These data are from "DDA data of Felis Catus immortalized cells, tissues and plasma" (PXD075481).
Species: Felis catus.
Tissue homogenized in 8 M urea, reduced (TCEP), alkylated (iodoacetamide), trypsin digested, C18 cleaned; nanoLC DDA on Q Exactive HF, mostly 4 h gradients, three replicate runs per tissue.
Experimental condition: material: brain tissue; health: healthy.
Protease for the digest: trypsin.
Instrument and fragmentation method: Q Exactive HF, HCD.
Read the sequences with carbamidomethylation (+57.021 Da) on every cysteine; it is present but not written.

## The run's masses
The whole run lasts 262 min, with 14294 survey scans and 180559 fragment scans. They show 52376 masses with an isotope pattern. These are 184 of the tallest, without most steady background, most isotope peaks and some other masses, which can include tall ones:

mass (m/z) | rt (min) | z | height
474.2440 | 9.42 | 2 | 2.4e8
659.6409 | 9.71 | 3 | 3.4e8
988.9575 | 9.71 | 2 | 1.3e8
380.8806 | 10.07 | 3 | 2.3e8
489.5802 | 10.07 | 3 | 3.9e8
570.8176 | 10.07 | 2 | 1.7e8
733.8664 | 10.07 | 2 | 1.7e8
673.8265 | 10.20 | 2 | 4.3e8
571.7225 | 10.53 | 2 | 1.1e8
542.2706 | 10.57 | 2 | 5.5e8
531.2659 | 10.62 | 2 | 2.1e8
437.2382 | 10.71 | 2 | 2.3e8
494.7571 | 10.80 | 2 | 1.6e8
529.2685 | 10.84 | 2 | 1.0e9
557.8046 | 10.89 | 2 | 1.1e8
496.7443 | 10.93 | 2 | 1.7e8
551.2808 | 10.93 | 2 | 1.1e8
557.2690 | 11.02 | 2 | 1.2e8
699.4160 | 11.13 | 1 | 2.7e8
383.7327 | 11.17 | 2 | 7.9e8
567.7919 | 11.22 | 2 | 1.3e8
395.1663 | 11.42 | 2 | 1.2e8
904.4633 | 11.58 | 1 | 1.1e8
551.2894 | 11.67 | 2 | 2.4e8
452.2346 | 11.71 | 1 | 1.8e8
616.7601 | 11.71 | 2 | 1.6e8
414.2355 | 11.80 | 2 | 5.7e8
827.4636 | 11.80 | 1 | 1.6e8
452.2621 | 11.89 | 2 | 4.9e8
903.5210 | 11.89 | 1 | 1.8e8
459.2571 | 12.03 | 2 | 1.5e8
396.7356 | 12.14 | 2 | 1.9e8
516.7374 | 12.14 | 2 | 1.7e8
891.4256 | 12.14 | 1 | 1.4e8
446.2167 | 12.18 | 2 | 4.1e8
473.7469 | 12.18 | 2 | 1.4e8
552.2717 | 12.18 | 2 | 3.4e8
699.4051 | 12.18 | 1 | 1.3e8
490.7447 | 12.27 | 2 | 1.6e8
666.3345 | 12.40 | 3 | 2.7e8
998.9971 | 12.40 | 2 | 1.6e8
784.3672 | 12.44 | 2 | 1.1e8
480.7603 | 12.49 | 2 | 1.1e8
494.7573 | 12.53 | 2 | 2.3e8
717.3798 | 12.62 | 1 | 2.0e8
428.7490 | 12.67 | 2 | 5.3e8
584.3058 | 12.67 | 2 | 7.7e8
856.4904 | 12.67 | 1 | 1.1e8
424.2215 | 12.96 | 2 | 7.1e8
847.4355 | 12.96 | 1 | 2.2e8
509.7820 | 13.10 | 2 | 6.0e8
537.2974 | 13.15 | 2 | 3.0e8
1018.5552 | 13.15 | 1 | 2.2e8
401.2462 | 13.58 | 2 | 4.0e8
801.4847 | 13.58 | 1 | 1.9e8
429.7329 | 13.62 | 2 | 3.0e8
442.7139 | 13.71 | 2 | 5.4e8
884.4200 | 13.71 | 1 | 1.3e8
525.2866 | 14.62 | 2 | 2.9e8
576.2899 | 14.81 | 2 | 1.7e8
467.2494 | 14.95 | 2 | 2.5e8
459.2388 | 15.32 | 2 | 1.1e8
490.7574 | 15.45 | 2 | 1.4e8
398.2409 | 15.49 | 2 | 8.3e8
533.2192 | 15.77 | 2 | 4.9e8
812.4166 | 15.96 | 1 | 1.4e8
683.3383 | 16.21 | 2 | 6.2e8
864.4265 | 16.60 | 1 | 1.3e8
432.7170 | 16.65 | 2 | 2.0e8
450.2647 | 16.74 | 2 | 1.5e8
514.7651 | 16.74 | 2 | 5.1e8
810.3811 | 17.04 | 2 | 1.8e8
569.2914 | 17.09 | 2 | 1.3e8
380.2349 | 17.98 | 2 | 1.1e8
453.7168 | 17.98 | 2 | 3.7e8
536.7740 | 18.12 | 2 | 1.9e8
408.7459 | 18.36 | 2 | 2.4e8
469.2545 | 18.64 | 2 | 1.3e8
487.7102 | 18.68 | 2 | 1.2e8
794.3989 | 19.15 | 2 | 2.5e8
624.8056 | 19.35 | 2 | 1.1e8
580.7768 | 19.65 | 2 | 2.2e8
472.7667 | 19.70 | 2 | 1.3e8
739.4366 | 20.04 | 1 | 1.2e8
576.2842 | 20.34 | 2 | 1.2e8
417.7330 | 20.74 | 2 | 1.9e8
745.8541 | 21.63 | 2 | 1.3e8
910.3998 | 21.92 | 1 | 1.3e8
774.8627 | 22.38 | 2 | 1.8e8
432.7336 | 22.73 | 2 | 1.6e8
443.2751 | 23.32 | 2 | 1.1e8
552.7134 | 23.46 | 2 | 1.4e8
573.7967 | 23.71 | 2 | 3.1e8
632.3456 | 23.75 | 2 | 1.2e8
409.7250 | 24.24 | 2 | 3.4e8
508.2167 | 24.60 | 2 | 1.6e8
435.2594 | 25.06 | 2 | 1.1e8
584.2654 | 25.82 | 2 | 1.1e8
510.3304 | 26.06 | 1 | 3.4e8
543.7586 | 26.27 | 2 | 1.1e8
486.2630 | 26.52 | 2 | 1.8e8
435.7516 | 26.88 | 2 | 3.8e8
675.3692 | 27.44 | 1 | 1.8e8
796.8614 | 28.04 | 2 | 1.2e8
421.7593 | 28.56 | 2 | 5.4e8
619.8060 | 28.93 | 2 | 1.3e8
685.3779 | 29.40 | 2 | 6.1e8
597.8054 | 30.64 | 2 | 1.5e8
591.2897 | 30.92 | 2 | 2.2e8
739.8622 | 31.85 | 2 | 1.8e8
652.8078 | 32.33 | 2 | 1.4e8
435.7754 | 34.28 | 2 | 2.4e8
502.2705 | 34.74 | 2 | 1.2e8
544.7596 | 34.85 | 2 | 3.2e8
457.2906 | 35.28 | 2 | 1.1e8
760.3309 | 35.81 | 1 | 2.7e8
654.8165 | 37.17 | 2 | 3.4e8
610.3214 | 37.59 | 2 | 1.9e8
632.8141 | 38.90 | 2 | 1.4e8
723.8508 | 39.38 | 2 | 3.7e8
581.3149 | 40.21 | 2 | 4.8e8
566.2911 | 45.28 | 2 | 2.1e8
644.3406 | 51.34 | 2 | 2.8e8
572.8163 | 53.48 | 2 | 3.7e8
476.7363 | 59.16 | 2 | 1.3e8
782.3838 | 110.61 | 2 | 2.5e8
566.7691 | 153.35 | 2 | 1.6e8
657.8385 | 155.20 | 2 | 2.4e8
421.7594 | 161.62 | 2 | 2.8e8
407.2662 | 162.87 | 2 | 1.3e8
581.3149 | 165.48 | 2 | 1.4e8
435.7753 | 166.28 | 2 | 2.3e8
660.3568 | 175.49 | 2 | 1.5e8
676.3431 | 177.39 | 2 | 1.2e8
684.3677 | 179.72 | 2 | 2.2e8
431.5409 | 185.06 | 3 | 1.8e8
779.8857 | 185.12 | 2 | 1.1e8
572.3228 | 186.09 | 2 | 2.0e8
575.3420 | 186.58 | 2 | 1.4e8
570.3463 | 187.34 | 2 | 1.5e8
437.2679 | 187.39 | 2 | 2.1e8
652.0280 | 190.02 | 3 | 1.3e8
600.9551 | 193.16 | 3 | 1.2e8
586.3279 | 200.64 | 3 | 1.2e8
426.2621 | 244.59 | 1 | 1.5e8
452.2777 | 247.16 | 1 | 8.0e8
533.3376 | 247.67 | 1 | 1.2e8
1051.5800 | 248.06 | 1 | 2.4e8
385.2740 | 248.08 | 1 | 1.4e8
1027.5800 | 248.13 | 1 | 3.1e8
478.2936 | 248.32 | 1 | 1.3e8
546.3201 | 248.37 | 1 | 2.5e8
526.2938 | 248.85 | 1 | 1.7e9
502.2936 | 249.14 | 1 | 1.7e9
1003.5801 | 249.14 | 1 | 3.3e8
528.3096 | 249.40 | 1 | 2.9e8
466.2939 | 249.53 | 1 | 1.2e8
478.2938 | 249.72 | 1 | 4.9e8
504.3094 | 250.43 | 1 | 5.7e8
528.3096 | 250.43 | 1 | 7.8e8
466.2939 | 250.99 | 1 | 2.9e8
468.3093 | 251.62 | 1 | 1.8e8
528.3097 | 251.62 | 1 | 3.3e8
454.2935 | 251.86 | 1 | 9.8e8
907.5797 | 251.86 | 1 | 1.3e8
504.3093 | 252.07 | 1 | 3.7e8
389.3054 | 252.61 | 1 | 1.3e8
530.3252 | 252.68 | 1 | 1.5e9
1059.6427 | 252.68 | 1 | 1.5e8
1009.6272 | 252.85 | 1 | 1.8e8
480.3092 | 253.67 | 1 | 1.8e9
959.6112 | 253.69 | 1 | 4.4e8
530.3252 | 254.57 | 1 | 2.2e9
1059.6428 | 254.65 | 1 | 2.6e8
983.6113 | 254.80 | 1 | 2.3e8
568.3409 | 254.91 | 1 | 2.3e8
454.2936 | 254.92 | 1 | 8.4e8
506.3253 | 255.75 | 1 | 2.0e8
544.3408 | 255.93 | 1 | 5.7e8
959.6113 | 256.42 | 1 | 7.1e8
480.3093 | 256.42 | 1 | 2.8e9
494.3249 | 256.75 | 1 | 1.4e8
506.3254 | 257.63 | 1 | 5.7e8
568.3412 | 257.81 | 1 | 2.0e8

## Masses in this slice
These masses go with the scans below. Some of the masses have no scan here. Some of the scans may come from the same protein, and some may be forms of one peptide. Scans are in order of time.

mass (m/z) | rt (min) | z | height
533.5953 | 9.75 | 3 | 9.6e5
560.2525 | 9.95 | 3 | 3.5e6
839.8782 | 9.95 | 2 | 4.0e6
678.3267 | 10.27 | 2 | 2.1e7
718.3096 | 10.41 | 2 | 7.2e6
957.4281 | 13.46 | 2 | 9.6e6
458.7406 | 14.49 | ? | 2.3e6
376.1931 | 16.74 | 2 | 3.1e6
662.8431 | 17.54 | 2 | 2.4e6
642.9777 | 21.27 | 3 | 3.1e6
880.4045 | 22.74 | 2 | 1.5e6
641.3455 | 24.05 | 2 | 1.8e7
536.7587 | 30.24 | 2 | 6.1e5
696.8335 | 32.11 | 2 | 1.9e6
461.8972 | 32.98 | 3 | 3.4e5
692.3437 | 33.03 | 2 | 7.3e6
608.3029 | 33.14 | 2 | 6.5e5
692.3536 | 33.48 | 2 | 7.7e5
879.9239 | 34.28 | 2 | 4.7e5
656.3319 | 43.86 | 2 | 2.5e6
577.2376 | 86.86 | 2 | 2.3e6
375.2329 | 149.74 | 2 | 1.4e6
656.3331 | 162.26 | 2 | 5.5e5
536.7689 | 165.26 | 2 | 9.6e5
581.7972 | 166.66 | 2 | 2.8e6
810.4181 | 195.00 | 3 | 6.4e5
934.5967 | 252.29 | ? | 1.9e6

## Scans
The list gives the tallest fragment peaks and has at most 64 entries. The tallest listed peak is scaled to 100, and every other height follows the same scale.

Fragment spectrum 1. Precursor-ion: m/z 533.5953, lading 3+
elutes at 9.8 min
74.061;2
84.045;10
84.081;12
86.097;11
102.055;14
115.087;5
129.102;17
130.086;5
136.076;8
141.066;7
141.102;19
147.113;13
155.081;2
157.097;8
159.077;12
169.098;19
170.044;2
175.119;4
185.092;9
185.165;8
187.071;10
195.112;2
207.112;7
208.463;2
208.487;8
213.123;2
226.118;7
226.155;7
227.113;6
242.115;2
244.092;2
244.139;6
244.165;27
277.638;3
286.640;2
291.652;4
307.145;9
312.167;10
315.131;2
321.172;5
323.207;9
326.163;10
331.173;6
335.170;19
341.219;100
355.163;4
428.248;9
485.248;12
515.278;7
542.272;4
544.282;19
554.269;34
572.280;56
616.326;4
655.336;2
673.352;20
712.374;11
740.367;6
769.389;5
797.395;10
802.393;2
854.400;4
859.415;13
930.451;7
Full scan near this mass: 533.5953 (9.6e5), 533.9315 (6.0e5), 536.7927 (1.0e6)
Interpretation: SRSPGSPAGEGTSSPPK (99%)
Protein: Class II aldolase/adducin N-terminal domain-containing protein (ADD1, A0ABI7ZW12)
Peak annotations: y_3 341.219 | b_6 572.280 | b_6-H2O 554.269 | y_2 244.165 | y_7 673.352 | a_6 544.282 | int PA-CO 141.102 | b_7++ 335.170 | int PA 169.098 | y_1-H2O 129.102 | Imm-E 102.055 | y_1 147.113 | y_9 859.415 | Imm-K-NH3 84.081 | b_5 485.248 | int GT 159.077 | a_8 712.374 | Imm-E-H2O 84.045 | int GE 187.071 | b_7-H2O++ 326.163 | b_9 797.395 | y_4 428.248 | int SP 185.092 | y_3-H2O 323.207 | int SP-CO 157.097 | int GT-H2O 141.066 | int PAG 226.118 | y_2-H2O 226.155 | y_5 515.278 | y_10 930.451 | b_2 244.139 | b_8 740.367 | b_2-NH3 227.113 | b_3 331.173 | y_1-NH3 130.086 | y_6 616.326 | int PAGE 355.163 | b_6-H2O++ 277.638 | y_1++ 74.061 | y_8 802.393 | int SPG 242.115 | int GEG 244.092 | int PP 195.112 | b_6++ 286.640 | int PG 155.081 | int AGEG 315.131 | y_7-H2O 655.336

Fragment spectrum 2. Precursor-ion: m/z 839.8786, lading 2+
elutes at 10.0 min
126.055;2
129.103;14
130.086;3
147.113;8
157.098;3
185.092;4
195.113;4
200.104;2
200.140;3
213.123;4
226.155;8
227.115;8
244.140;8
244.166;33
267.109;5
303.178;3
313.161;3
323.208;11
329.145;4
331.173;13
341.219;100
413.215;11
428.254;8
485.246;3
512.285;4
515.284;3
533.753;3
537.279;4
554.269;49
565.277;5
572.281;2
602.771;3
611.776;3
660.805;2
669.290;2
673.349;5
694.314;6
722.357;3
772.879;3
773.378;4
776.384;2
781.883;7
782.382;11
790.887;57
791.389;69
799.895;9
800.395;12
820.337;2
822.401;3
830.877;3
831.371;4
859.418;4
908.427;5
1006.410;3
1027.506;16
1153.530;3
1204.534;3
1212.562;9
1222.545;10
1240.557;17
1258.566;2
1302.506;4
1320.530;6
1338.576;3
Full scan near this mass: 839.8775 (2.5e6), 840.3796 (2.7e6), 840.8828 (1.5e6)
Against scan 1, this peptide measures about 79.98 Da heavier. The peaks in common include that scan's b_5, y_1, y_2, y_3, y_4, y_5, y_7 and y_9. Shifted by that mass: scan 1's b_8 to 820.337.
Interpretation: SRSPGS[+79.9663]PAGEGTSSPPK (99%)
Protein: Class II aldolase/adducin N-terminal domain-containing protein (ADD1, A0ABI7ZW12)
Peak annotations: y_3 341.219 | parent-H3PO4++ M+1 791.389 | parent-H3PO4++ 790.887 | b_6-H3PO4 554.269 | y_2 244.166 | b_14-H3PO4 1240.557 | y_11 1027.506 | y_1-H2O 129.103 | b_3 331.173 | y_3-H2O 323.208 | b_2-NH3 227.115 | y_1 147.113 | b_2 244.140 | y_2-H2O 226.155 | y_4 428.254 | b_14-H2O 1320.530 | y_7 673.349 | b_10-H3PO4 908.427 | int PP 195.113 | y_9 859.418 | parent-NH3++ 831.371 | int SP 185.092 | b_13-H3PO4 1153.530 | a_3 303.178 | b_8-H3PO4 722.357 | y_5 515.284 | y_1-NH3 130.086 | b_5 485.246 | int SP-CO 157.098 | b_12-H3PO4++ 533.753 | b_3-H2O 313.161 | b_10 1006.410 | parent-H2O++ 830.877 | b_8 820.337

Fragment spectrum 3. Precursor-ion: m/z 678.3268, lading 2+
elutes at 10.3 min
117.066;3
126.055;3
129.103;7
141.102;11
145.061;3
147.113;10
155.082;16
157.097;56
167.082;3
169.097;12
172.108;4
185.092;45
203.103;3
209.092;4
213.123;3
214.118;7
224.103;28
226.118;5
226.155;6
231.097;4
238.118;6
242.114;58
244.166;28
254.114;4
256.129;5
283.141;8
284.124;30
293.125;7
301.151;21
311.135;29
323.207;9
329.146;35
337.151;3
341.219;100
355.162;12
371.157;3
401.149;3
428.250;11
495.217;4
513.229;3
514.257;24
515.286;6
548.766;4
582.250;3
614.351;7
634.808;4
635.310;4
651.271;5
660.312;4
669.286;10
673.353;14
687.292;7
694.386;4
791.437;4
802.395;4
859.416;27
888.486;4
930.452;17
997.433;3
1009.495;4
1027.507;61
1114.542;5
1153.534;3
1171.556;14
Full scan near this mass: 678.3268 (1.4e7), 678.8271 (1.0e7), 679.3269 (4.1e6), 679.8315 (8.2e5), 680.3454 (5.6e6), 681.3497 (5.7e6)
Against scan 1, the neutral mass is about 243.13 Da lighter. Recurring here: scan 1's y_2, y_3, y_4, y_5, y_7, y_8, y_9 and y_10. Moved by the same mass: scan 1's b_6 to 329.146 (b_4 here).
Interpretation: SPGSPAGEGTSSPPK (99%)
Protein: Class II aldolase/adducin N-terminal domain-containing protein (ADD1, A0ABI7ZW12)
Peak annotations: y_3 341.219 | y_11 1027.507 | b_3 242.114 | a_2 157.097 | b_2 185.092 | b_4 329.146 | b_4-H2O 311.135 | y_2 244.166 | b_3-H2O 224.103 | y_9 859.416 | y_11++ 514.257 | a_4 301.151 | y_10 930.452 | int PG 155.082 | y_13 1171.556 | y_7 673.353 | int PA 169.097 | int PAGE 355.162 | y_4 428.250 | int PA-CO 141.102 | y_1 147.113 | y_3-H2O 323.207 | a_3 214.118 | y_1-H2O 129.103 | int SPA-H2O 238.118 | y_5 515.286 | y_2-H2O 226.155 | y_12 1114.542 | int PAG 226.118 | int SPA 256.129 | y_11-H2O 1009.495 | y_8 802.395 | y_14++ M+1 635.310 | y_14++ 634.808 | y_12-H2O++ 548.766 | int GS 145.061 | int PAGEGT 513.229 | int GS-CO 117.066 | b_2-H2O 167.082

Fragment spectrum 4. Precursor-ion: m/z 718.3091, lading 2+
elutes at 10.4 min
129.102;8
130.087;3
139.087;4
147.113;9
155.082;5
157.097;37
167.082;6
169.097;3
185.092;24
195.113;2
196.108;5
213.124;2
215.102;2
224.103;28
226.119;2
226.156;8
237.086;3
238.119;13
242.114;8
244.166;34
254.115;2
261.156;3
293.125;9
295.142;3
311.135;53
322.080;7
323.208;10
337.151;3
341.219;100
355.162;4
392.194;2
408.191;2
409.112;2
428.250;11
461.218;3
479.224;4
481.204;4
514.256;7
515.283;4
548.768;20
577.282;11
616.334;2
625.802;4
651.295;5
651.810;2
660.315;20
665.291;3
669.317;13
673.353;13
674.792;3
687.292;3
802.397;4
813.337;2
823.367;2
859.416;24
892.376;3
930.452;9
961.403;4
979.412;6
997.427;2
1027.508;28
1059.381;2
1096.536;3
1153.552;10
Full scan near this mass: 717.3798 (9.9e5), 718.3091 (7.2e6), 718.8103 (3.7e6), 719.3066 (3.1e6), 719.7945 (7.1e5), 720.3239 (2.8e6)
Against scan 3, this peptide measures about 79.96 Da heavier. Recurring here: that scan's y_4, y_5, y_7, y_8, y_9, y_10, y_11 and y_11++. Moved by the same mass, divided by the ion's charge: scan 3's b_4 to 409.112, y_14++ to 674.792.
Interpretation: SPGS[+79.9663]PAGEGTSSPPK (98%)
Protein: Class II aldolase/adducin N-terminal domain-containing protein (ADD1, A0ABI7ZW12)
Peak annotations: y_3 341.219 | b_4-H3PO4 311.135 | a_2 157.097 | y_2 244.166 | b_3-H2O 224.103 | y_11 1027.508 | b_2 185.092 | y_9 859.416 | y_12-H3PO4++ 548.768 | y_7 673.353 | parent-H3PO4++ 669.317 | y_13-H3PO4++ 577.282 | y_4 428.250 | y_13-H3PO4 1153.552 | y_3-H2O 323.208 | y_10 930.452 | y_1 147.113 | y_1-H2O 129.102 | y_2-H2O 226.156 | b_3 242.114 | int PGS[+79.9663] 322.080 | y_11++ 514.256 | b_2-H2O 167.082 | int PG 155.082 | y_8 802.397 | y_5 515.283 | b_6-H3PO4 479.224 | int PAGE 355.162 | y_14-H3PO4++ 625.802 | b_8-H3PO4 665.291 | y_14++ 674.792 | y_1-NH3 130.087 | y_12-H3PO4 1096.536 | int PA 169.097 | int PAG 226.119 | b_12-H3PO4 997.427 | int PP 195.113 | b_5-H3PO4 408.191 | b_4 409.112 | y_6 616.334

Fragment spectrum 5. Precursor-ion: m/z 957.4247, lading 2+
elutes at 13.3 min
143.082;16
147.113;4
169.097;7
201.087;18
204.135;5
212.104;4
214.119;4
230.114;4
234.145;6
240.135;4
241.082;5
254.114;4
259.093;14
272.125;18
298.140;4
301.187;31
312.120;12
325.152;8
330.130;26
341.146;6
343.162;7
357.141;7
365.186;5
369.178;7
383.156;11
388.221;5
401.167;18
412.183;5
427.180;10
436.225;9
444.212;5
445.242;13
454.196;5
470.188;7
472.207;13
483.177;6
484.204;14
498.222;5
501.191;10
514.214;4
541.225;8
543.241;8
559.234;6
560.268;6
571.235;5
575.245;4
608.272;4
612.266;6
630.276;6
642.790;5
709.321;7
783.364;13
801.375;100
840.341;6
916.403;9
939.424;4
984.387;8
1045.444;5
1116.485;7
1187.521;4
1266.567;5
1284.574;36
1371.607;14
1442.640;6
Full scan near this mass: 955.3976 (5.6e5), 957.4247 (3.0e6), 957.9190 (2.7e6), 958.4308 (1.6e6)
Interpretation: AAEEAASPAAEDPGSDGSPGK (99%)
Protein: Class II aldolase/adducin N-terminal domain-containing protein (ADD1, A0ABI7ZW12)
Peak annotations: y_9 801.375 | y_14 1284.574 | y_3 301.187 | int AEE 330.130 | b_3 272.125 | b_4 401.167 | int AE 201.087 | b_2 143.082 | int PAAED 484.204 | int EE 259.093 | y_15 1371.607 | b_5 472.207 | y_5 445.242 | y_9-H2O 783.364 | int AEE-H2O 312.120 | b_4-H2O 383.156 | y_10 916.403 | b_6 543.241 | y_12 1116.485 | int DPGS 357.141 | int PA 169.097 | b_8-H2O 709.321 | int PAAE 369.178 | b_7 630.276 | y_16 1442.640 | y_6 560.268 | b_7-H2O 612.266 | y_11 1045.444 | y_4 388.221 | int EE-H2O 241.082 | b_5-H2O 454.196 | y_14-H2O 1266.567 | y_2 204.135 | y_14++ 642.790 | a_5 444.212 | y_1 147.113 | int AAS 230.114 | int AAS-H2O 212.104 | y_13 1187.521 | b_3-H2O 254.114 | int PAA 240.135

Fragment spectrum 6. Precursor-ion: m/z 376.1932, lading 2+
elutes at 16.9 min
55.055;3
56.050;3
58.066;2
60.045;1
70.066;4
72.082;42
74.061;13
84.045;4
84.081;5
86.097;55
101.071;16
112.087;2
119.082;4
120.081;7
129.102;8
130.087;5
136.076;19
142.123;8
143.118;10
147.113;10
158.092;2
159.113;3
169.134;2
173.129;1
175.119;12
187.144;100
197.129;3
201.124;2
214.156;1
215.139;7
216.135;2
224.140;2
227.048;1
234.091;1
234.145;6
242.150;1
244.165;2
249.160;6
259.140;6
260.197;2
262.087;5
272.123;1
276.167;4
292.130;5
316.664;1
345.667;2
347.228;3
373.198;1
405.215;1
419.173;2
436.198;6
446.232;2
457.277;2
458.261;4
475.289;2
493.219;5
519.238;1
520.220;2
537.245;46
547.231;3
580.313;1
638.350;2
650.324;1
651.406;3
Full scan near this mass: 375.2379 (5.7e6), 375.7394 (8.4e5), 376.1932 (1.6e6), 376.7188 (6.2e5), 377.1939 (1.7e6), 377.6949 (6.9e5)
Interpretation: TITSDSK (99%)
Protein: Nuclear receptor coactivator 7 (NCOA7, A0ABI7XWM1)
Peak annotations: a_2 187.144 | Imm-L/I 86.097 | y_5 537.245 | a_1 74.061 | y_1 147.113 | y_1-H2O 129.102 | b_2 215.139 | y_2 234.145 | y_4 436.198 | Imm-K-NH3 84.081 | y_1-NH3 130.087 | b_2-H2O 197.129 | y_5-NH3 520.220 | y_2-H2O 216.135 | y_4-NH3 419.173 | y_5-H2O 519.238 | y_6 650.324 | Imm-S 60.045 | y_6-H2O++ 316.664

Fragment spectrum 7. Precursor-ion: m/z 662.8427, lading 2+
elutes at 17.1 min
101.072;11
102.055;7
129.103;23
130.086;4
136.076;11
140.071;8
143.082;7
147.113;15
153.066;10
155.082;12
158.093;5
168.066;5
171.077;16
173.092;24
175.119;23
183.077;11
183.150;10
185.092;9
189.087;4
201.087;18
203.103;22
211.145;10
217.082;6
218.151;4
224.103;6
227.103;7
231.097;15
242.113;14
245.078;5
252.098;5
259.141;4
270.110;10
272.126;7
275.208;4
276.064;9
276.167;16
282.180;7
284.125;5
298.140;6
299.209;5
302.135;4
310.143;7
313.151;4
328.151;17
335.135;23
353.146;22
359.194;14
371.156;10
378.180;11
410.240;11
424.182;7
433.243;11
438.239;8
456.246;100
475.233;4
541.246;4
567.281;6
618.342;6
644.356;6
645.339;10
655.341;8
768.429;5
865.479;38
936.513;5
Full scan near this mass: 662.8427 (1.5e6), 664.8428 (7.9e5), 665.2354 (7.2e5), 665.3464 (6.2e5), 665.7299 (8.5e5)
Interpretation: EASTAPLAQPPDK (99%)
Protein: long-chain-fatty-acid--CoA ligase (SLC27A1, A0ABI8AAL1)
Peak annotations: y_4 456.246 | y_8 865.479 | a_2 173.092 | y_1-H2O 129.103 | b_2 201.087 | y_1 147.113 | y_3 359.194 | Imm-Q 101.072 | b_2-H2O 183.077 | int PLAQ 410.240 | y_8++ 433.243 | b_4-H2O 371.156 | b_3-H2O 270.110 | y_6 655.341 | y_4-H2O 438.239 | a_1 102.055 | int APL 282.180 | int PPD 310.143 | y_5-NH3 567.281 | y_7 768.429 | y_9 936.513 | y_1-NH3 130.086

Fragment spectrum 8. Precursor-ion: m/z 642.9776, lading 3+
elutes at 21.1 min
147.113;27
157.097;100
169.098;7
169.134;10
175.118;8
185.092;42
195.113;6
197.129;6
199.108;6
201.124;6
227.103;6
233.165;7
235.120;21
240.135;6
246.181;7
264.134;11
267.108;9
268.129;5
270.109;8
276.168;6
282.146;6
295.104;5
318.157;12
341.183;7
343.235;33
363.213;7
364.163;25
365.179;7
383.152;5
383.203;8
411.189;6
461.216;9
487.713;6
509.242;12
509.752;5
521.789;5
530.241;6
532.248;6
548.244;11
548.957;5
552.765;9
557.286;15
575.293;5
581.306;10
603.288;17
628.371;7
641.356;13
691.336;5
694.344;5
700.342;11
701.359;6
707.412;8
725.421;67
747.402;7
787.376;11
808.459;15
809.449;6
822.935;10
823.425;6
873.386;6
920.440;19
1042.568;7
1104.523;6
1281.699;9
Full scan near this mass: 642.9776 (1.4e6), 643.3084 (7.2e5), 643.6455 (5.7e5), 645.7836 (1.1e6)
Interpretation: SPPEHPAAPHT[+79.9663]PPSTPVK (95%)
Protein: Class II aldolase/adducin N-terminal domain-containing protein (ADD1, A0ABI7ZW12)
Peak annotations: a_2 157.097 | y_7 725.421 | b_2 185.092 | y_3 343.235 | y_1 147.113 | int PEH 364.163 | int HP 235.120 | y_17++ 920.440 | int PEHPAA 603.288 | y_8-H3PO4 808.459 | y_13-H3PO4++ 641.356 | b_3-H2O 264.134 | b_8 787.376 | b_5 548.244 | int PV-CO 169.134 | y_16-H3PO4++ 822.935 | int PPEH 461.216 | b_11-H3PO4++ 552.765 | int EH 267.108 | y_13-H3PO4 1281.699 | y_7-H2O 707.412 | y_6 628.371 | y_2 246.181 | y_10-H3PO4 1042.568 | int PA 169.098 | y_7++ 363.213 | int PAA 240.135 | int PV 197.129 | b_3 282.146 | b_5-H2O 530.241 | b_4 411.189 | b_11-H3PO4 1104.523 | int TP 199.108 | int PP 195.113 | int PE 227.103 | y_10-H3PO4++ 521.789

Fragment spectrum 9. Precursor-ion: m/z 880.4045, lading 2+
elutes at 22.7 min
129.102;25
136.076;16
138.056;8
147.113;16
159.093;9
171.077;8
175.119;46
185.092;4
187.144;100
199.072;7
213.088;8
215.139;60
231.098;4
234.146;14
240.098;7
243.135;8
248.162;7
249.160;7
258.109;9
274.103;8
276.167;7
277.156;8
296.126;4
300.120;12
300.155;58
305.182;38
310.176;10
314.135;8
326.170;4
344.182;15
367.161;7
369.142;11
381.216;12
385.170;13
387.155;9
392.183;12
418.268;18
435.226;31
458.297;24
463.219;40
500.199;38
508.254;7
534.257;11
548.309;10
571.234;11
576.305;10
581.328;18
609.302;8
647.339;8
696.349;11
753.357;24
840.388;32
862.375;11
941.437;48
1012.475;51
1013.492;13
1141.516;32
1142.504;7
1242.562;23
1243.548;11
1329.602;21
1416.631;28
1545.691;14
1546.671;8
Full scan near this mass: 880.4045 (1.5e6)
Interpretation: TLESSTEATSGSTTMTR (99%)
Protein: Nuclear receptor coactivator 7 (NCOA7, A0ABI7XWM1)
Peak annotations: a_2 187.144 | b_2 215.139 | y_10 1012.475 | y_9 941.437 | y_1 175.119 | y_8 840.388 | y_11 1141.516 | y_14 1416.631 | y_7 753.357 | y_12 1242.562 | y_13 1329.602 | b_3 344.182 | y_5 609.302 | int LE 243.135 | int TE-H2O 213.088 | y_4 508.254 | y_2 276.167 | int TE 231.098 | b_3-H2O 326.170

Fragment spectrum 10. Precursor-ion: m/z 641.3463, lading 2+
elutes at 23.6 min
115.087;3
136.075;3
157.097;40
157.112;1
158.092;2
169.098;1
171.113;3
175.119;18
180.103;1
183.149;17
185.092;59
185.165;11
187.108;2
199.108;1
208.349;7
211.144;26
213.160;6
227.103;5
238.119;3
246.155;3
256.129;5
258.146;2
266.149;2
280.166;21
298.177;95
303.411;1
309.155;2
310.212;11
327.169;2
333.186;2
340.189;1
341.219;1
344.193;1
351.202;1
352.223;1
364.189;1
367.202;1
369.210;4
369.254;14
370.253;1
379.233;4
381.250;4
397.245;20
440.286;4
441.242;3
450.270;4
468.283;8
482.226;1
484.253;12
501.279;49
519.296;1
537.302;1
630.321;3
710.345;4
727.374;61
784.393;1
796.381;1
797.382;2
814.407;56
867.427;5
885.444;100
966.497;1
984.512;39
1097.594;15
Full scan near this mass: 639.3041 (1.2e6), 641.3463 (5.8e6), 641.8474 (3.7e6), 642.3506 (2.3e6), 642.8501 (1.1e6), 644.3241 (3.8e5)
Interpretation: SPLVASPEPASAR (99%)
Protein: Class II aldolase/adducin N-terminal domain-containing protein (ADD1, A0ABI7ZW12)
Peak annotations: y_9 885.444 | b_3 298.177 | y_7 727.374 | b_2 185.092 | y_8 814.407 | y_5 501.279 | a_2 157.097 | y_10 984.512 | int PL 211.144 | b_3-H2O 280.166 | b_4 397.245 | y_1 175.119 | int PL-CO 183.149 | y_11 1097.594 | y_5-NH3 484.253 | int LV-CO 185.165 | int PLV 310.212 | b_5 468.283 | int LV 213.160 | y_9-H2O 867.427 | int PE 227.103 | int ASP 256.129 | b_5-H2O 450.270 | y_7-NH3 710.345 | a_5 440.286 | b_4-H2O 379.233 | int PLVA 381.250 | int ASP-H2O 238.119 | y_2 246.155 | int VA 171.113 | y_6 630.321 | int PASA 327.169 | y_3 333.186 | y_8-NH3 797.382 | y_1-NH3 158.092 | int VAS 258.146 | int PE-CO 199.108 | y_10-H2O 966.497 | y_7++ 364.189 | int PA 169.098 | b_6-H2O 537.302 | int PEPAS 482.226

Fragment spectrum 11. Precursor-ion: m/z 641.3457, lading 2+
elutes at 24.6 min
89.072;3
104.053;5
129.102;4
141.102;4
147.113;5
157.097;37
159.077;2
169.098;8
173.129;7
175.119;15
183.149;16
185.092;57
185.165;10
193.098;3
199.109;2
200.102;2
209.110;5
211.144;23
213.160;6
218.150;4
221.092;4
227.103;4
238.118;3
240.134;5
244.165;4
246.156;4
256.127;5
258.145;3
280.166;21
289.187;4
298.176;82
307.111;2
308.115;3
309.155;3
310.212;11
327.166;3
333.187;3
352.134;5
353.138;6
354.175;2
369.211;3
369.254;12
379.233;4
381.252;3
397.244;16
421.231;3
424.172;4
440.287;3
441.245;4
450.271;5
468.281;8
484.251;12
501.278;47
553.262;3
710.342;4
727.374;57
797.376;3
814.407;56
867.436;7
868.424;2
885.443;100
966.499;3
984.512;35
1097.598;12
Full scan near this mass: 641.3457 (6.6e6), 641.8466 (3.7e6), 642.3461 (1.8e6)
The same precursor as scan 10. The peaks in common include that scan's y_2, y_3, y_5, y_7, y_8, y_9, y_10 and y_11.
Interpretation: SPLVASPEPASAR (99%)
Protein: Class II aldolase/adducin N-terminal domain-containing protein (ADD1, A0ABI7ZW12)
Peak annotations: y_9 885.443 | b_3 298.176 | b_2 185.092 | y_7 727.374 | y_8 814.407 | y_5 501.278 | a_2 157.097 | y_10 984.512 | int PL 211.144 | b_3-H2O 280.166 | int PL-CO 183.149 | b_4 397.244 | y_1 175.119 | y_5-NH3 484.251 | y_11 1097.598 | int PLV 310.212 | int LV-CO 185.165 | int PA 169.098 | b_5 468.281 | y_9-H2O 867.436 | int LV 213.160 | int ASP 256.127 | b_5-H2O 450.271 | int VAS-H2O 240.134 | int PA-CO 141.102 | int PE 227.103 | y_7-NH3 710.342 | y_2 246.156 | b_4-H2O 379.233 | int PASA 327.166 | int ASP-H2O 238.118 | y_10-H2O 966.499 | a_5 440.287 | y_8-NH3 797.376 | int VAS 258.145 | y_3 333.187 | int PEPASA 553.262 | int PLVA 381.252 | int PE-CO 199.109 | int AS 159.077 | y_9-NH3 868.424

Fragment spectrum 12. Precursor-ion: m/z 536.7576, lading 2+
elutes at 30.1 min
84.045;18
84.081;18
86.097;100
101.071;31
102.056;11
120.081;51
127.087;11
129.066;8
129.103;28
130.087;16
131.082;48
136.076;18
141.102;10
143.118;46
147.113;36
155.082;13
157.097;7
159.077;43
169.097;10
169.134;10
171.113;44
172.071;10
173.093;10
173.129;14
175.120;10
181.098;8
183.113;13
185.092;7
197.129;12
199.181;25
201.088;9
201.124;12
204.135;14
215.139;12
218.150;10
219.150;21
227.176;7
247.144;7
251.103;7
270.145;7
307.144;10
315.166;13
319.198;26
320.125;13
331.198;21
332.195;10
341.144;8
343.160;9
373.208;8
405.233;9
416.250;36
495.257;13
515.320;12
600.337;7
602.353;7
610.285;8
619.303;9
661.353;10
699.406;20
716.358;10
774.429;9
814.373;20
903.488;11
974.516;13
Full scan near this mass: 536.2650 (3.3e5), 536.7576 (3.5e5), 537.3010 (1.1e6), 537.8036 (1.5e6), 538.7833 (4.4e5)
Interpretation: SAVGFDYQGK with an M+1 precursor (90%)
Protein: SH3 domain-containing protein (CTTN, A0ABI8AHJ4)
Peak annotations: Imm-F 120.081 | a_2 131.082 | b_2 159.077 | y_1 147.113 | Imm-Q 101.071 | y_1-H2O 129.103 | y_7 814.373 | Imm-K-NH3 84.081 | Imm-Y 136.076 | Imm-Q-NH3 84.045 | y_1-NH3 130.087 | y_2 204.135 | int GFD 320.125 | b_4 315.166 | y_4 495.257 | y_3 332.195 | y_5 610.285

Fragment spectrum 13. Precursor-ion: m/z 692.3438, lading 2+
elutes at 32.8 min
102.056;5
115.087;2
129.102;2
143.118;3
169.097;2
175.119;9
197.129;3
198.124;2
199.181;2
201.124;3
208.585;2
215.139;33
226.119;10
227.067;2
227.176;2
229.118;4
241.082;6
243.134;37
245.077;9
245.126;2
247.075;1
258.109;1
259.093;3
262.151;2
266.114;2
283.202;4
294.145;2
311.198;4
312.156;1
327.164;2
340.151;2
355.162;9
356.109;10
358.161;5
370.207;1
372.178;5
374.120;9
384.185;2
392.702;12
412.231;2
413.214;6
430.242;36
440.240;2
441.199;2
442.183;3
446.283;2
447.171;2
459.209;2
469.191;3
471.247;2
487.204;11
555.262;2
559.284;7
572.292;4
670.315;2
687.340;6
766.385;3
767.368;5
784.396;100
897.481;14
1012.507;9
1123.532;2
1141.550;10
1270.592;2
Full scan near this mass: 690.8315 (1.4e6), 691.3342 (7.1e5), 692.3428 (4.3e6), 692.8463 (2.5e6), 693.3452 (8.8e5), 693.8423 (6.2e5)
Interpretation: LEEDLPQEPASR (99%)
Protein: Class II aldolase/adducin N-terminal domain-containing protein (ADD1, A0ABI7ZW12)
Peak annotations: y_7 784.396 | b_2 243.134 | y_4 430.242 | a_2 215.139 | y_8 897.481 | y_7++ 392.702 | b_4 487.204 | y_10 1141.550 | int EED-H2O 356.109 | int PQ 226.119 | y_9 1012.507 | int PQE 355.162 | int ED 245.077 | int EED 374.120 | y_1 175.119 | y_5 559.284 | y_6 687.340 | y_4-NH3 413.214 | int EE-H2O 241.082 | int EDL 358.161 | Imm-E 102.056 | b_3 372.178 | y_7-NH3 767.368 | int DL 229.118 | int EE 259.093 | int DL-CO 201.124 | b_4-H2O 469.191 | y_7-H2O 766.385 | int ED-H2O 227.067 | y_7-NH3++ 384.185 | y_10-H2O 1123.532 | int PA 169.097 | a_4 459.209 | y_2 262.151 | y_8-H2O++ 440.240 | int EDL-H2O 340.151 | y_2-NH3 245.126 | y_6-NH3 670.315 | y_11 1270.592 | int PQ-CO 198.124 | y_4-H2O 412.231 | int QE 258.109

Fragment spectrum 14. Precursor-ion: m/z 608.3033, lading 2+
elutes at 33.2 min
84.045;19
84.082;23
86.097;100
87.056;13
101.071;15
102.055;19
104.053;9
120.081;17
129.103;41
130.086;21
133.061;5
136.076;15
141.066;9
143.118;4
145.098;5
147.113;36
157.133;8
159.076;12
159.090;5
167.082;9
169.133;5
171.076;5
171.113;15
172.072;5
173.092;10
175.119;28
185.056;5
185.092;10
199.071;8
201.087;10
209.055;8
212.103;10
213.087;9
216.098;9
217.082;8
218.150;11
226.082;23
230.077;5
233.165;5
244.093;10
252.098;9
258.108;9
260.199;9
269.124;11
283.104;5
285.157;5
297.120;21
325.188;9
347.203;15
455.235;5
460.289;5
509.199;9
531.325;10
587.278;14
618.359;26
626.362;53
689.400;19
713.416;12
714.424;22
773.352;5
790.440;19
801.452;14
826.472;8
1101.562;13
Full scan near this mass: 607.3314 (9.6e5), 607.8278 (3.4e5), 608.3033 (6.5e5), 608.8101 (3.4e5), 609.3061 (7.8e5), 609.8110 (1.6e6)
Interpretation: [-17.0265]-QNAETASAIATR (99%)
Protein: Nuclear receptor coactivator 7 (NCOA7, A0ABI7XWM1)
Peak annotations: Imm-L/I 86.097 | y_1 175.119 | y_6 618.359 | b_2 226.082 | b_3 297.120 | y_7 689.400 | y_8 790.440 | a_1 84.045 | Imm-E 102.055 | y_3 347.203 | Imm-Q 101.071 | Imm-N 87.056 | a_3 269.124 | y_5 531.325 | b_5-H2O 509.199 | b_2-NH3 209.055 | y_4 460.289

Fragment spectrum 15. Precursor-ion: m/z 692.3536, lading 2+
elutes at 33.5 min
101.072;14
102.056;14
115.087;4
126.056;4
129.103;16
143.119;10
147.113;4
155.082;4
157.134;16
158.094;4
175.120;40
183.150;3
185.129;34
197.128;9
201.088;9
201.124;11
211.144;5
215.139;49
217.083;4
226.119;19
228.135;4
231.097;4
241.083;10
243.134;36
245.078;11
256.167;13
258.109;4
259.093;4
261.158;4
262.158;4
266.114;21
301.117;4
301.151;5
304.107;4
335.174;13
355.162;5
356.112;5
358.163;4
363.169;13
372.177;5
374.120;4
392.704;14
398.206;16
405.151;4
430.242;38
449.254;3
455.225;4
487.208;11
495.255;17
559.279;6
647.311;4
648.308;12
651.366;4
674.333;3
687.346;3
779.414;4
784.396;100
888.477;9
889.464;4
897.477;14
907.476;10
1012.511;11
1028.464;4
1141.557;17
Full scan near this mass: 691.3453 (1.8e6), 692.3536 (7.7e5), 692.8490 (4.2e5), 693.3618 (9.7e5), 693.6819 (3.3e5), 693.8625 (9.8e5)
The same precursor as scan 13. Shared peaks include that scan's y_4, y_5, y_6, y_7, y_7++, y_8, y_9 and y_10.
Interpretation: LEEDLPQEPASR (90%)
Protein: Class II aldolase/adducin N-terminal domain-containing protein (ADD1, A0ABI7ZW12)
Peak annotations: y_7 784.396 | a_2 215.139 | y_1 175.120 | y_4 430.242 | b_2 243.134 | int PQ 226.119 | y_10 1141.557 | Imm-E 102.056 | Imm-Q 101.072 | y_8 897.477 | y_7++ 392.704 | y_6-H2O++ 335.174 | y_9 1012.511 | b_4 487.208 | int ED 245.078 | int EE-H2O 241.083 | y_5 559.279 | int EED-H2O 356.112 | int PQE 355.162 | int LP 211.144 | b_3 372.177 | int ED-CO 217.083 | y_1-NH3 158.094 | int EDL 358.163 | int EED 374.120 | int EE 259.093 | int QE 258.109 | int EE-CO 231.097 | int LP-CO 183.150 | y_6 687.346

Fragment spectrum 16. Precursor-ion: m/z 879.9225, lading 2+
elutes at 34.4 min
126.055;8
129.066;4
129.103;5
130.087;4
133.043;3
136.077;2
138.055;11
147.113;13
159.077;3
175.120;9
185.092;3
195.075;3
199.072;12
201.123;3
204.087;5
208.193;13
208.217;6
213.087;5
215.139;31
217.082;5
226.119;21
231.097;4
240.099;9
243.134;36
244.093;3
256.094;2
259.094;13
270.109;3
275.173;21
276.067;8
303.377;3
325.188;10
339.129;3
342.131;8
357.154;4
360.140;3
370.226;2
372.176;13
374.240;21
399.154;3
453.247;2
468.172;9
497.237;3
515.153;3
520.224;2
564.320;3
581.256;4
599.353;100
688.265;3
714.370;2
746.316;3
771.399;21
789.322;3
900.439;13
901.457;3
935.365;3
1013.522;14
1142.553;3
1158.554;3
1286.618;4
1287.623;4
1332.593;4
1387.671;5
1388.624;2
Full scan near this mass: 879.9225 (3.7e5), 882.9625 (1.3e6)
Interpretation: IEETGSELEGDPQVGAK (99%)
Protein: KN motif and ankyrin repeat domains 4 (KANK4, A0ABI7ZYX9)
Peak annotations: y_6 599.353 | b_2 243.134 | a_2 215.139 | int PQ 226.119 | y_3 275.173 | y_8 771.399 | y_4 374.240 | y_10 1013.522 | int EE 259.094 | y_9 900.439 | b_3 372.176 | y_1 147.113 | int SE-H2O 199.072 | int PQV 325.188 | int EET-H2O 342.131 | int DP 213.087 | y_1-H2O 129.103 | int SE 217.082 | y_14 1387.671 | int GA 129.066 | y_13 M+1 1287.623 | int ET 231.097 | y_13 1286.618 | y_1-NH3 130.087 | int GDP 270.109 | y_2-NH3 201.123 | y_11 1142.553 | int DP-CO 185.092 | int TG 159.077 | b_7 746.316 | int EET 360.140 | int EGDP 399.154 | int PQVGA 453.247 | y_7 714.370

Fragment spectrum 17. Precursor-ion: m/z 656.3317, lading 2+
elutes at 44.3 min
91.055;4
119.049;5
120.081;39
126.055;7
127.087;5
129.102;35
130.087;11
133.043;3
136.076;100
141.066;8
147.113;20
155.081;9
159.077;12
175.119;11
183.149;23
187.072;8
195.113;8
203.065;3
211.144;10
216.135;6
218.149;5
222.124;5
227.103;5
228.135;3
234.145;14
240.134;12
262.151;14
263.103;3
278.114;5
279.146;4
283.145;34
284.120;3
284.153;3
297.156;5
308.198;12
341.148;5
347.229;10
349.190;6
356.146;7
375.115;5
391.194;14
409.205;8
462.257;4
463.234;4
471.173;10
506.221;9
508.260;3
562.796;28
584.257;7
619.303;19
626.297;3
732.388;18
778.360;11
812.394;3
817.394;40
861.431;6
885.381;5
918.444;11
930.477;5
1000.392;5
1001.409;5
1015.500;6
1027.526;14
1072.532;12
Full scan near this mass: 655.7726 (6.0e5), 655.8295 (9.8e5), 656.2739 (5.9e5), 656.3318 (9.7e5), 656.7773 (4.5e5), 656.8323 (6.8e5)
Interpretation: [-17.0265]-QKGPGEILDESR (99%)
Protein: Class II aldolase/adducin N-terminal domain-containing protein (ADD1, A0ABI7ZW12)
Peak annotations: y_5 619.303 | y_6 732.388 | y_2 262.151 | y_3 391.194 | b_2 240.134 | y_10 1072.532 | y_8 918.444 | y_1 175.119 | y_4 506.221 | y_9 1015.500 | y_7 861.431 | b_2-H2O 222.124 | b_3 297.156 | int GPGE 341.148 | b_3-H2O 279.146 | y_9++ 508.260
Likely co-fragmented peptide: YFDSGDYNMAK (2+), giving y_1 147.113 | y_2 218.149 | y_3 349.190 | y_4 463.234 | y_5 626.297 | y_8 885.381

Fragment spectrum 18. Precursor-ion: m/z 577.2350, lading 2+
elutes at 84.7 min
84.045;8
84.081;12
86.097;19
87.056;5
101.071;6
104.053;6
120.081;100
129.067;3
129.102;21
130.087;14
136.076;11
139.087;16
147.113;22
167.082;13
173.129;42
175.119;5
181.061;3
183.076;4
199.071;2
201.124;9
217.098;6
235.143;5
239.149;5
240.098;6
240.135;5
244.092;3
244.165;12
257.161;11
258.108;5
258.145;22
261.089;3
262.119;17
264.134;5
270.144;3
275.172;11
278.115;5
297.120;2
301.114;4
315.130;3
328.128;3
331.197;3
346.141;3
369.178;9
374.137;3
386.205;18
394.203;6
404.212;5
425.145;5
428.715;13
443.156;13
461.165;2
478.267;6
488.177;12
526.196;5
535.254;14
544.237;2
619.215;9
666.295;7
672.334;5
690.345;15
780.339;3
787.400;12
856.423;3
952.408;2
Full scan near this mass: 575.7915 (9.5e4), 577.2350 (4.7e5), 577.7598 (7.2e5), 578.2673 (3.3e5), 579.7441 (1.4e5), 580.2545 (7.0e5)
Interpretation: [-17.0265]-QDFNMMEQK (99%)
Protein: Class II aldolase/adducin N-terminal domain-containing protein (ADD1, A0ABI7ZW12)
Peak annotations: Imm-F 120.081 | y_2-NH3 258.145 | y_1 147.113 | y_1-H2O 129.102 | y_3-H2O 386.205 | int FN 262.119 | y_4 535.254 | y_1-NH3 130.087 | b_4 488.177 | Imm-K-NH3 84.081 | y_2 275.172 | y_2-H2O 257.161 | b_5 619.215 | a_1 84.045 | y_5 666.295 | Imm-M 104.053 | int EQ-H2O 240.098 | Imm-Q 101.071 | int EQ 258.108 | Imm-N 87.056 | y_3 404.212 | a_3 346.141 | int ME 261.089 | b_3 374.137 | y_6 780.339 | a_2 199.071

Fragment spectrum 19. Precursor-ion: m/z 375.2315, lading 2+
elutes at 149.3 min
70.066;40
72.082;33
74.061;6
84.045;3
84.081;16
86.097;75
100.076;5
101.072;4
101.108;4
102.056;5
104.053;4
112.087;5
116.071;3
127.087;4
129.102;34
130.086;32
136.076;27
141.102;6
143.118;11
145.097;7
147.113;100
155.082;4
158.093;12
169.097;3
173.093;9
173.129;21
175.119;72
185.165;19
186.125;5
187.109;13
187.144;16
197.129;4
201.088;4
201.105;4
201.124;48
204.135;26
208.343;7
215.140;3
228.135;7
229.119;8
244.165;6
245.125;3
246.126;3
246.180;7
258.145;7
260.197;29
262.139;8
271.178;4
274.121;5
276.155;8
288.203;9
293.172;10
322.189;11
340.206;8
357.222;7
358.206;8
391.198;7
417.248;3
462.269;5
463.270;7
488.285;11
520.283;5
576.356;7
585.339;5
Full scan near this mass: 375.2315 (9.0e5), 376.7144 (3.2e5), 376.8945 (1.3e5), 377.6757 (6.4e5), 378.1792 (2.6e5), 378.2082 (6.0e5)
Interpretation: not identified

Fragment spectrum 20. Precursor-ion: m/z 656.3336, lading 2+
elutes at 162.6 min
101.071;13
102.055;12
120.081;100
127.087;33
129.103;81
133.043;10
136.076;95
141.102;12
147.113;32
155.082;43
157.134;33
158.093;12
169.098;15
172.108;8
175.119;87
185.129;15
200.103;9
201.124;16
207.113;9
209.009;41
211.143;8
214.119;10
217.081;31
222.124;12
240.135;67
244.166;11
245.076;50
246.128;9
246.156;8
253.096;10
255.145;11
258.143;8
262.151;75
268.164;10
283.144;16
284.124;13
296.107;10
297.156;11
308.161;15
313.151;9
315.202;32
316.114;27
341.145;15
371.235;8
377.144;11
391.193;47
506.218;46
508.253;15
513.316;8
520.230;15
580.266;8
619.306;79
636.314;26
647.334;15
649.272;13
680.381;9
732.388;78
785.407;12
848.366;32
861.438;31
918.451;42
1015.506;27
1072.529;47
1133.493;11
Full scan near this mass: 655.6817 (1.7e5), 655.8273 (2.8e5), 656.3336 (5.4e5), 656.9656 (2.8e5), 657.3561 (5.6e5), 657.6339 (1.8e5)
The same precursor as scan 17, but 118 min later. Recurring here: that scan's y_4, y_5, y_6, y_7, y_8, y_9, y_9++ and y_10.
Interpretation: [-17.0265]-QKGPGEILDESR (99%)
Protein: Class II aldolase/adducin N-terminal domain-containing protein (ADD1, A0ABI7ZW12)
Peak annotations: y_1 175.119 | y_5 619.306 | y_6 732.388 | y_2 262.151 | b_2 240.135 | int DE 245.076 | y_3 391.193 | y_10 1072.529 | y_4 506.218 | int GP 155.082 | y_8 918.451 | int GP-CO 127.087 | y_7 861.438 | int ES 217.081 | y_9 1015.506 | y_9++ 508.253 | parent-H2O++ 647.334 | int GPGE 341.145 | int PGE 284.124 | Imm-Q 101.071 | Imm-E 102.055 | y_1-NH3 158.093 | b_2-H2O 222.124 | b_3 297.156 | b_6 580.266

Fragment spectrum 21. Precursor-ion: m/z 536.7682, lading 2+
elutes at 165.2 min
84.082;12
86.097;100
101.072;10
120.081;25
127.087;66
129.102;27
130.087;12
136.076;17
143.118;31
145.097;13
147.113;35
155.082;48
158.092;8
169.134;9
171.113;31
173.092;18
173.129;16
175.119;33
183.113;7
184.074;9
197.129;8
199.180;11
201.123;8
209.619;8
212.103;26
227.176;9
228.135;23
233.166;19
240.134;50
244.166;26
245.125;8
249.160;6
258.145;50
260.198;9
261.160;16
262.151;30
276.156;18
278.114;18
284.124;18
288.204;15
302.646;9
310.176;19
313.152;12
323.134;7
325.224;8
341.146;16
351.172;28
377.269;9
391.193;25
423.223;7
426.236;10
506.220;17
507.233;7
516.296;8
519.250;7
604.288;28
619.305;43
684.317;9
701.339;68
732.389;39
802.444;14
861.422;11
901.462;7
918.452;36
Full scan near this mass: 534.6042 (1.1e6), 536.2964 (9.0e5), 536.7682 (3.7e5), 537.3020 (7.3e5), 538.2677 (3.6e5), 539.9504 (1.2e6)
Compared with scan 17, this peptide measures about 239.13 Da lighter. Shared peaks include that scan's y_1, y_2, y_3, y_4, y_5, y_6 and y_8.
Interpretation: GPGEILDESR (99%)
Protein: Class II aldolase/adducin N-terminal domain-containing protein (ADD1, A0ABI7ZW12)
Peak annotations: Imm-L/I 86.097 | a_2 127.087 | b_2 155.082 | y_5 619.305 | y_6 732.389 | y_8 918.452 | y_1 175.119 | y_2 262.151 | b_3 212.103 | y_3 391.193 | int PGE 284.124 | y_4 506.220 | b_4 341.146 | a_4 313.152 | y_1-NH3 158.092 | y_2-NH3 245.125 | b_4-H2O 323.134

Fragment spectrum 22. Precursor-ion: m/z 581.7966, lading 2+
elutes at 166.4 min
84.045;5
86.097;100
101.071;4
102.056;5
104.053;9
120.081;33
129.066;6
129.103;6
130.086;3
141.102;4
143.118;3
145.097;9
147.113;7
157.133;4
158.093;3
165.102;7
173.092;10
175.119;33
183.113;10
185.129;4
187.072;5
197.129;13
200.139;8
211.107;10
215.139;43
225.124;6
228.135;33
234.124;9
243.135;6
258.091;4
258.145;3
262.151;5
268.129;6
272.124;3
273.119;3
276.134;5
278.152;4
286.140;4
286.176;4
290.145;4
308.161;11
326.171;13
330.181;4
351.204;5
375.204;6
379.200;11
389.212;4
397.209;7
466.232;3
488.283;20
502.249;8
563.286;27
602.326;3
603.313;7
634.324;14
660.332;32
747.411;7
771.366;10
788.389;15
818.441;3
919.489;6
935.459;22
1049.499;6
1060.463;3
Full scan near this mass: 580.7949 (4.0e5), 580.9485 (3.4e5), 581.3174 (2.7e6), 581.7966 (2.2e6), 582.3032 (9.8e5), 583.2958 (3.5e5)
Interpretation: INFQGDVVDR (99%)
Protein: Class II aldolase/adducin N-terminal domain-containing protein (ADD1, A0ABI7ZW12)
Peak annotations: Imm-L/I 86.097 | Imm-F 120.081 | b_2 228.135 | y_1 175.119 | y_6 660.332 | y_8 935.459 | y_4 488.283 | y_7 788.389 | b_2-NH3 211.107 | y_7-NH3 771.366 | a_2 200.139 | y_5 603.313 | y_9 1049.499 | b_3 375.204 | Imm-Q-NH3 84.045 | int FQ 276.134 | y_2 290.145 | Imm-Q 101.071 | y_3 389.212 | int GDV 272.124 | y_1-NH3 158.093 | y_2-NH3 273.119
Likely co-fragmented peptide: EITALAPSTMK (2+), giving y_1 147.113 | b_2 243.135 | y_2 278.152 | y_3 379.200 | y_4 466.232 | y_5 563.286 | y_6 634.324 | y_7 747.411 | y_8 818.441 | y_9 919.489

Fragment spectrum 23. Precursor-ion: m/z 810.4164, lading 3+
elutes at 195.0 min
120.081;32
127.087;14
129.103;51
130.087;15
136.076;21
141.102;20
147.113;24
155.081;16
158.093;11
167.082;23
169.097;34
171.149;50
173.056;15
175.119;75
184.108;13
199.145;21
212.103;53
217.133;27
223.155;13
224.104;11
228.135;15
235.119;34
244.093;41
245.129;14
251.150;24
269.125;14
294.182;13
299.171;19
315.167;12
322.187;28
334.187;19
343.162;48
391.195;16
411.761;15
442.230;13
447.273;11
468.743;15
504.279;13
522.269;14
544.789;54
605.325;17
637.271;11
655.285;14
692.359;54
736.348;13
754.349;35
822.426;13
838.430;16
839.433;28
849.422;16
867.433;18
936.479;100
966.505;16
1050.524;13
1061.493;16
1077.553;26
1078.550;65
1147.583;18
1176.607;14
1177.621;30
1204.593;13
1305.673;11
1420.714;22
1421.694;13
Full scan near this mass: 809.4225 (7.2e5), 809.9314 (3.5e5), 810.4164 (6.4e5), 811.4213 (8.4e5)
Interpretation: EYQPHVIVSTAGPNPFSTLTDR (99%)
Protein: Class II aldolase/adducin N-terminal domain-containing protein (ADD1, A0ABI7ZW12)
Peak annotations: y_8 936.479 | y_1 175.119 | y_6 692.359 | b_6 754.349 | Imm-F 120.081 | y_7 839.433 | Imm-Y 136.076 | int PHV 334.187 | y_10 1147.583 | b_7 867.433 | y_5 605.325 | b_7-H2O 849.422 | y_3 391.195 | b_8 966.505 | y_16++ 838.430 | y_8++ 468.743 | int GPN 269.125 | b_5 655.285 | y_4 504.279 | b_6-H2O 736.348 | y_9 1050.524 | y_11 1204.593 | b_5-H2O 637.271 | y_1-NH3 158.093 | int PHVI 447.273

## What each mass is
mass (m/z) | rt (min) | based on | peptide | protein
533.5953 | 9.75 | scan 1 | SRSPGSPAGEGTSSPPK | ADD1
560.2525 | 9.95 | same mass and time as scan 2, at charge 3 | SRSPGS[+79.9663]PAGEGTSSPPK | ADD1
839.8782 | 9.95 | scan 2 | SRSPGS[+79.9663]PAGEGTSSPPK | ADD1
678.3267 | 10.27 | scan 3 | SPGSPAGEGTSSPPK | ADD1
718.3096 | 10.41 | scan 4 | SPGS[+79.9663]PAGEGTSSPPK | ADD1
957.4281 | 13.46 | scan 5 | AAEEAASPAAEDPGSDGSPGK | ADD1
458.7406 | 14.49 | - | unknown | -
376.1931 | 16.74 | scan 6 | TITSDSK | NCOA7
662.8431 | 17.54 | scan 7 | EASTAPLAQPPDK | SLC27A1
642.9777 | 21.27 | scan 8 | SPPEHPAAPHT[+79.9663]PPSTPVK | ADD1
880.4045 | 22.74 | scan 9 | TLESSTEATSGSTTMTR | NCOA7
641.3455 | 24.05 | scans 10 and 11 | SPLVASPEPASAR | ADD1
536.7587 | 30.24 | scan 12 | SAVGFDYQGK with an M+1 precursor | CTTN
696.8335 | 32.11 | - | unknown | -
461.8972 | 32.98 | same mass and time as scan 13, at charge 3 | LEEDLPQEPASR | ADD1
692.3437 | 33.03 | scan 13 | LEEDLPQEPASR | ADD1
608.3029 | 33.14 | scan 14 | [-17.0265]-QNAETASAIATR | NCOA7
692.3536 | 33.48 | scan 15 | LEEDLPQEPASR | ADD1
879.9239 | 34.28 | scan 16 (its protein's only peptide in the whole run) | IEETGSELEGDPQVGAK | KANK4 (rests on one peptide)
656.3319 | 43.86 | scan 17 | [-17.0265]-QKGPGEILDESR | ADD1
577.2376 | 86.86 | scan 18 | [-17.0265]-QDFNMMEQK | ADD1
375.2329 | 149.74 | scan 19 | unknown | -
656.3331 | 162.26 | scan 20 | [-17.0265]-QKGPGEILDESR | ADD1
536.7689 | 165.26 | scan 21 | GPGEILDESR | ADD1
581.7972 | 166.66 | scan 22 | INFQGDVVDR | ADD1
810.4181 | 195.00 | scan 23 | EYQPHVIVSTAGPNPFSTLTDR | ADD1
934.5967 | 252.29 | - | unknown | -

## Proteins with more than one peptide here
- Scans 1, 2, 3, 4, 5, 8, 10, 11, 13, 15, 17, 18, 20, 21, 22 and 23: 11 peptides of Class II aldolase/adducin N-terminal domain-containing protein (ADD1, A0ABI7ZW12). These scans cover residues 47-55, 200-209, 353-369, 549-570, 583-594, 600-629 and 682-715 of its 739 residues.
- Scans 6, 9 and 14: 3 peptides of Nuclear receptor coactivator 7 (NCOA7, A0ABI7XWM1). These scans cover residues 26-37, 340-346 and 373-389 of its 1009 residues.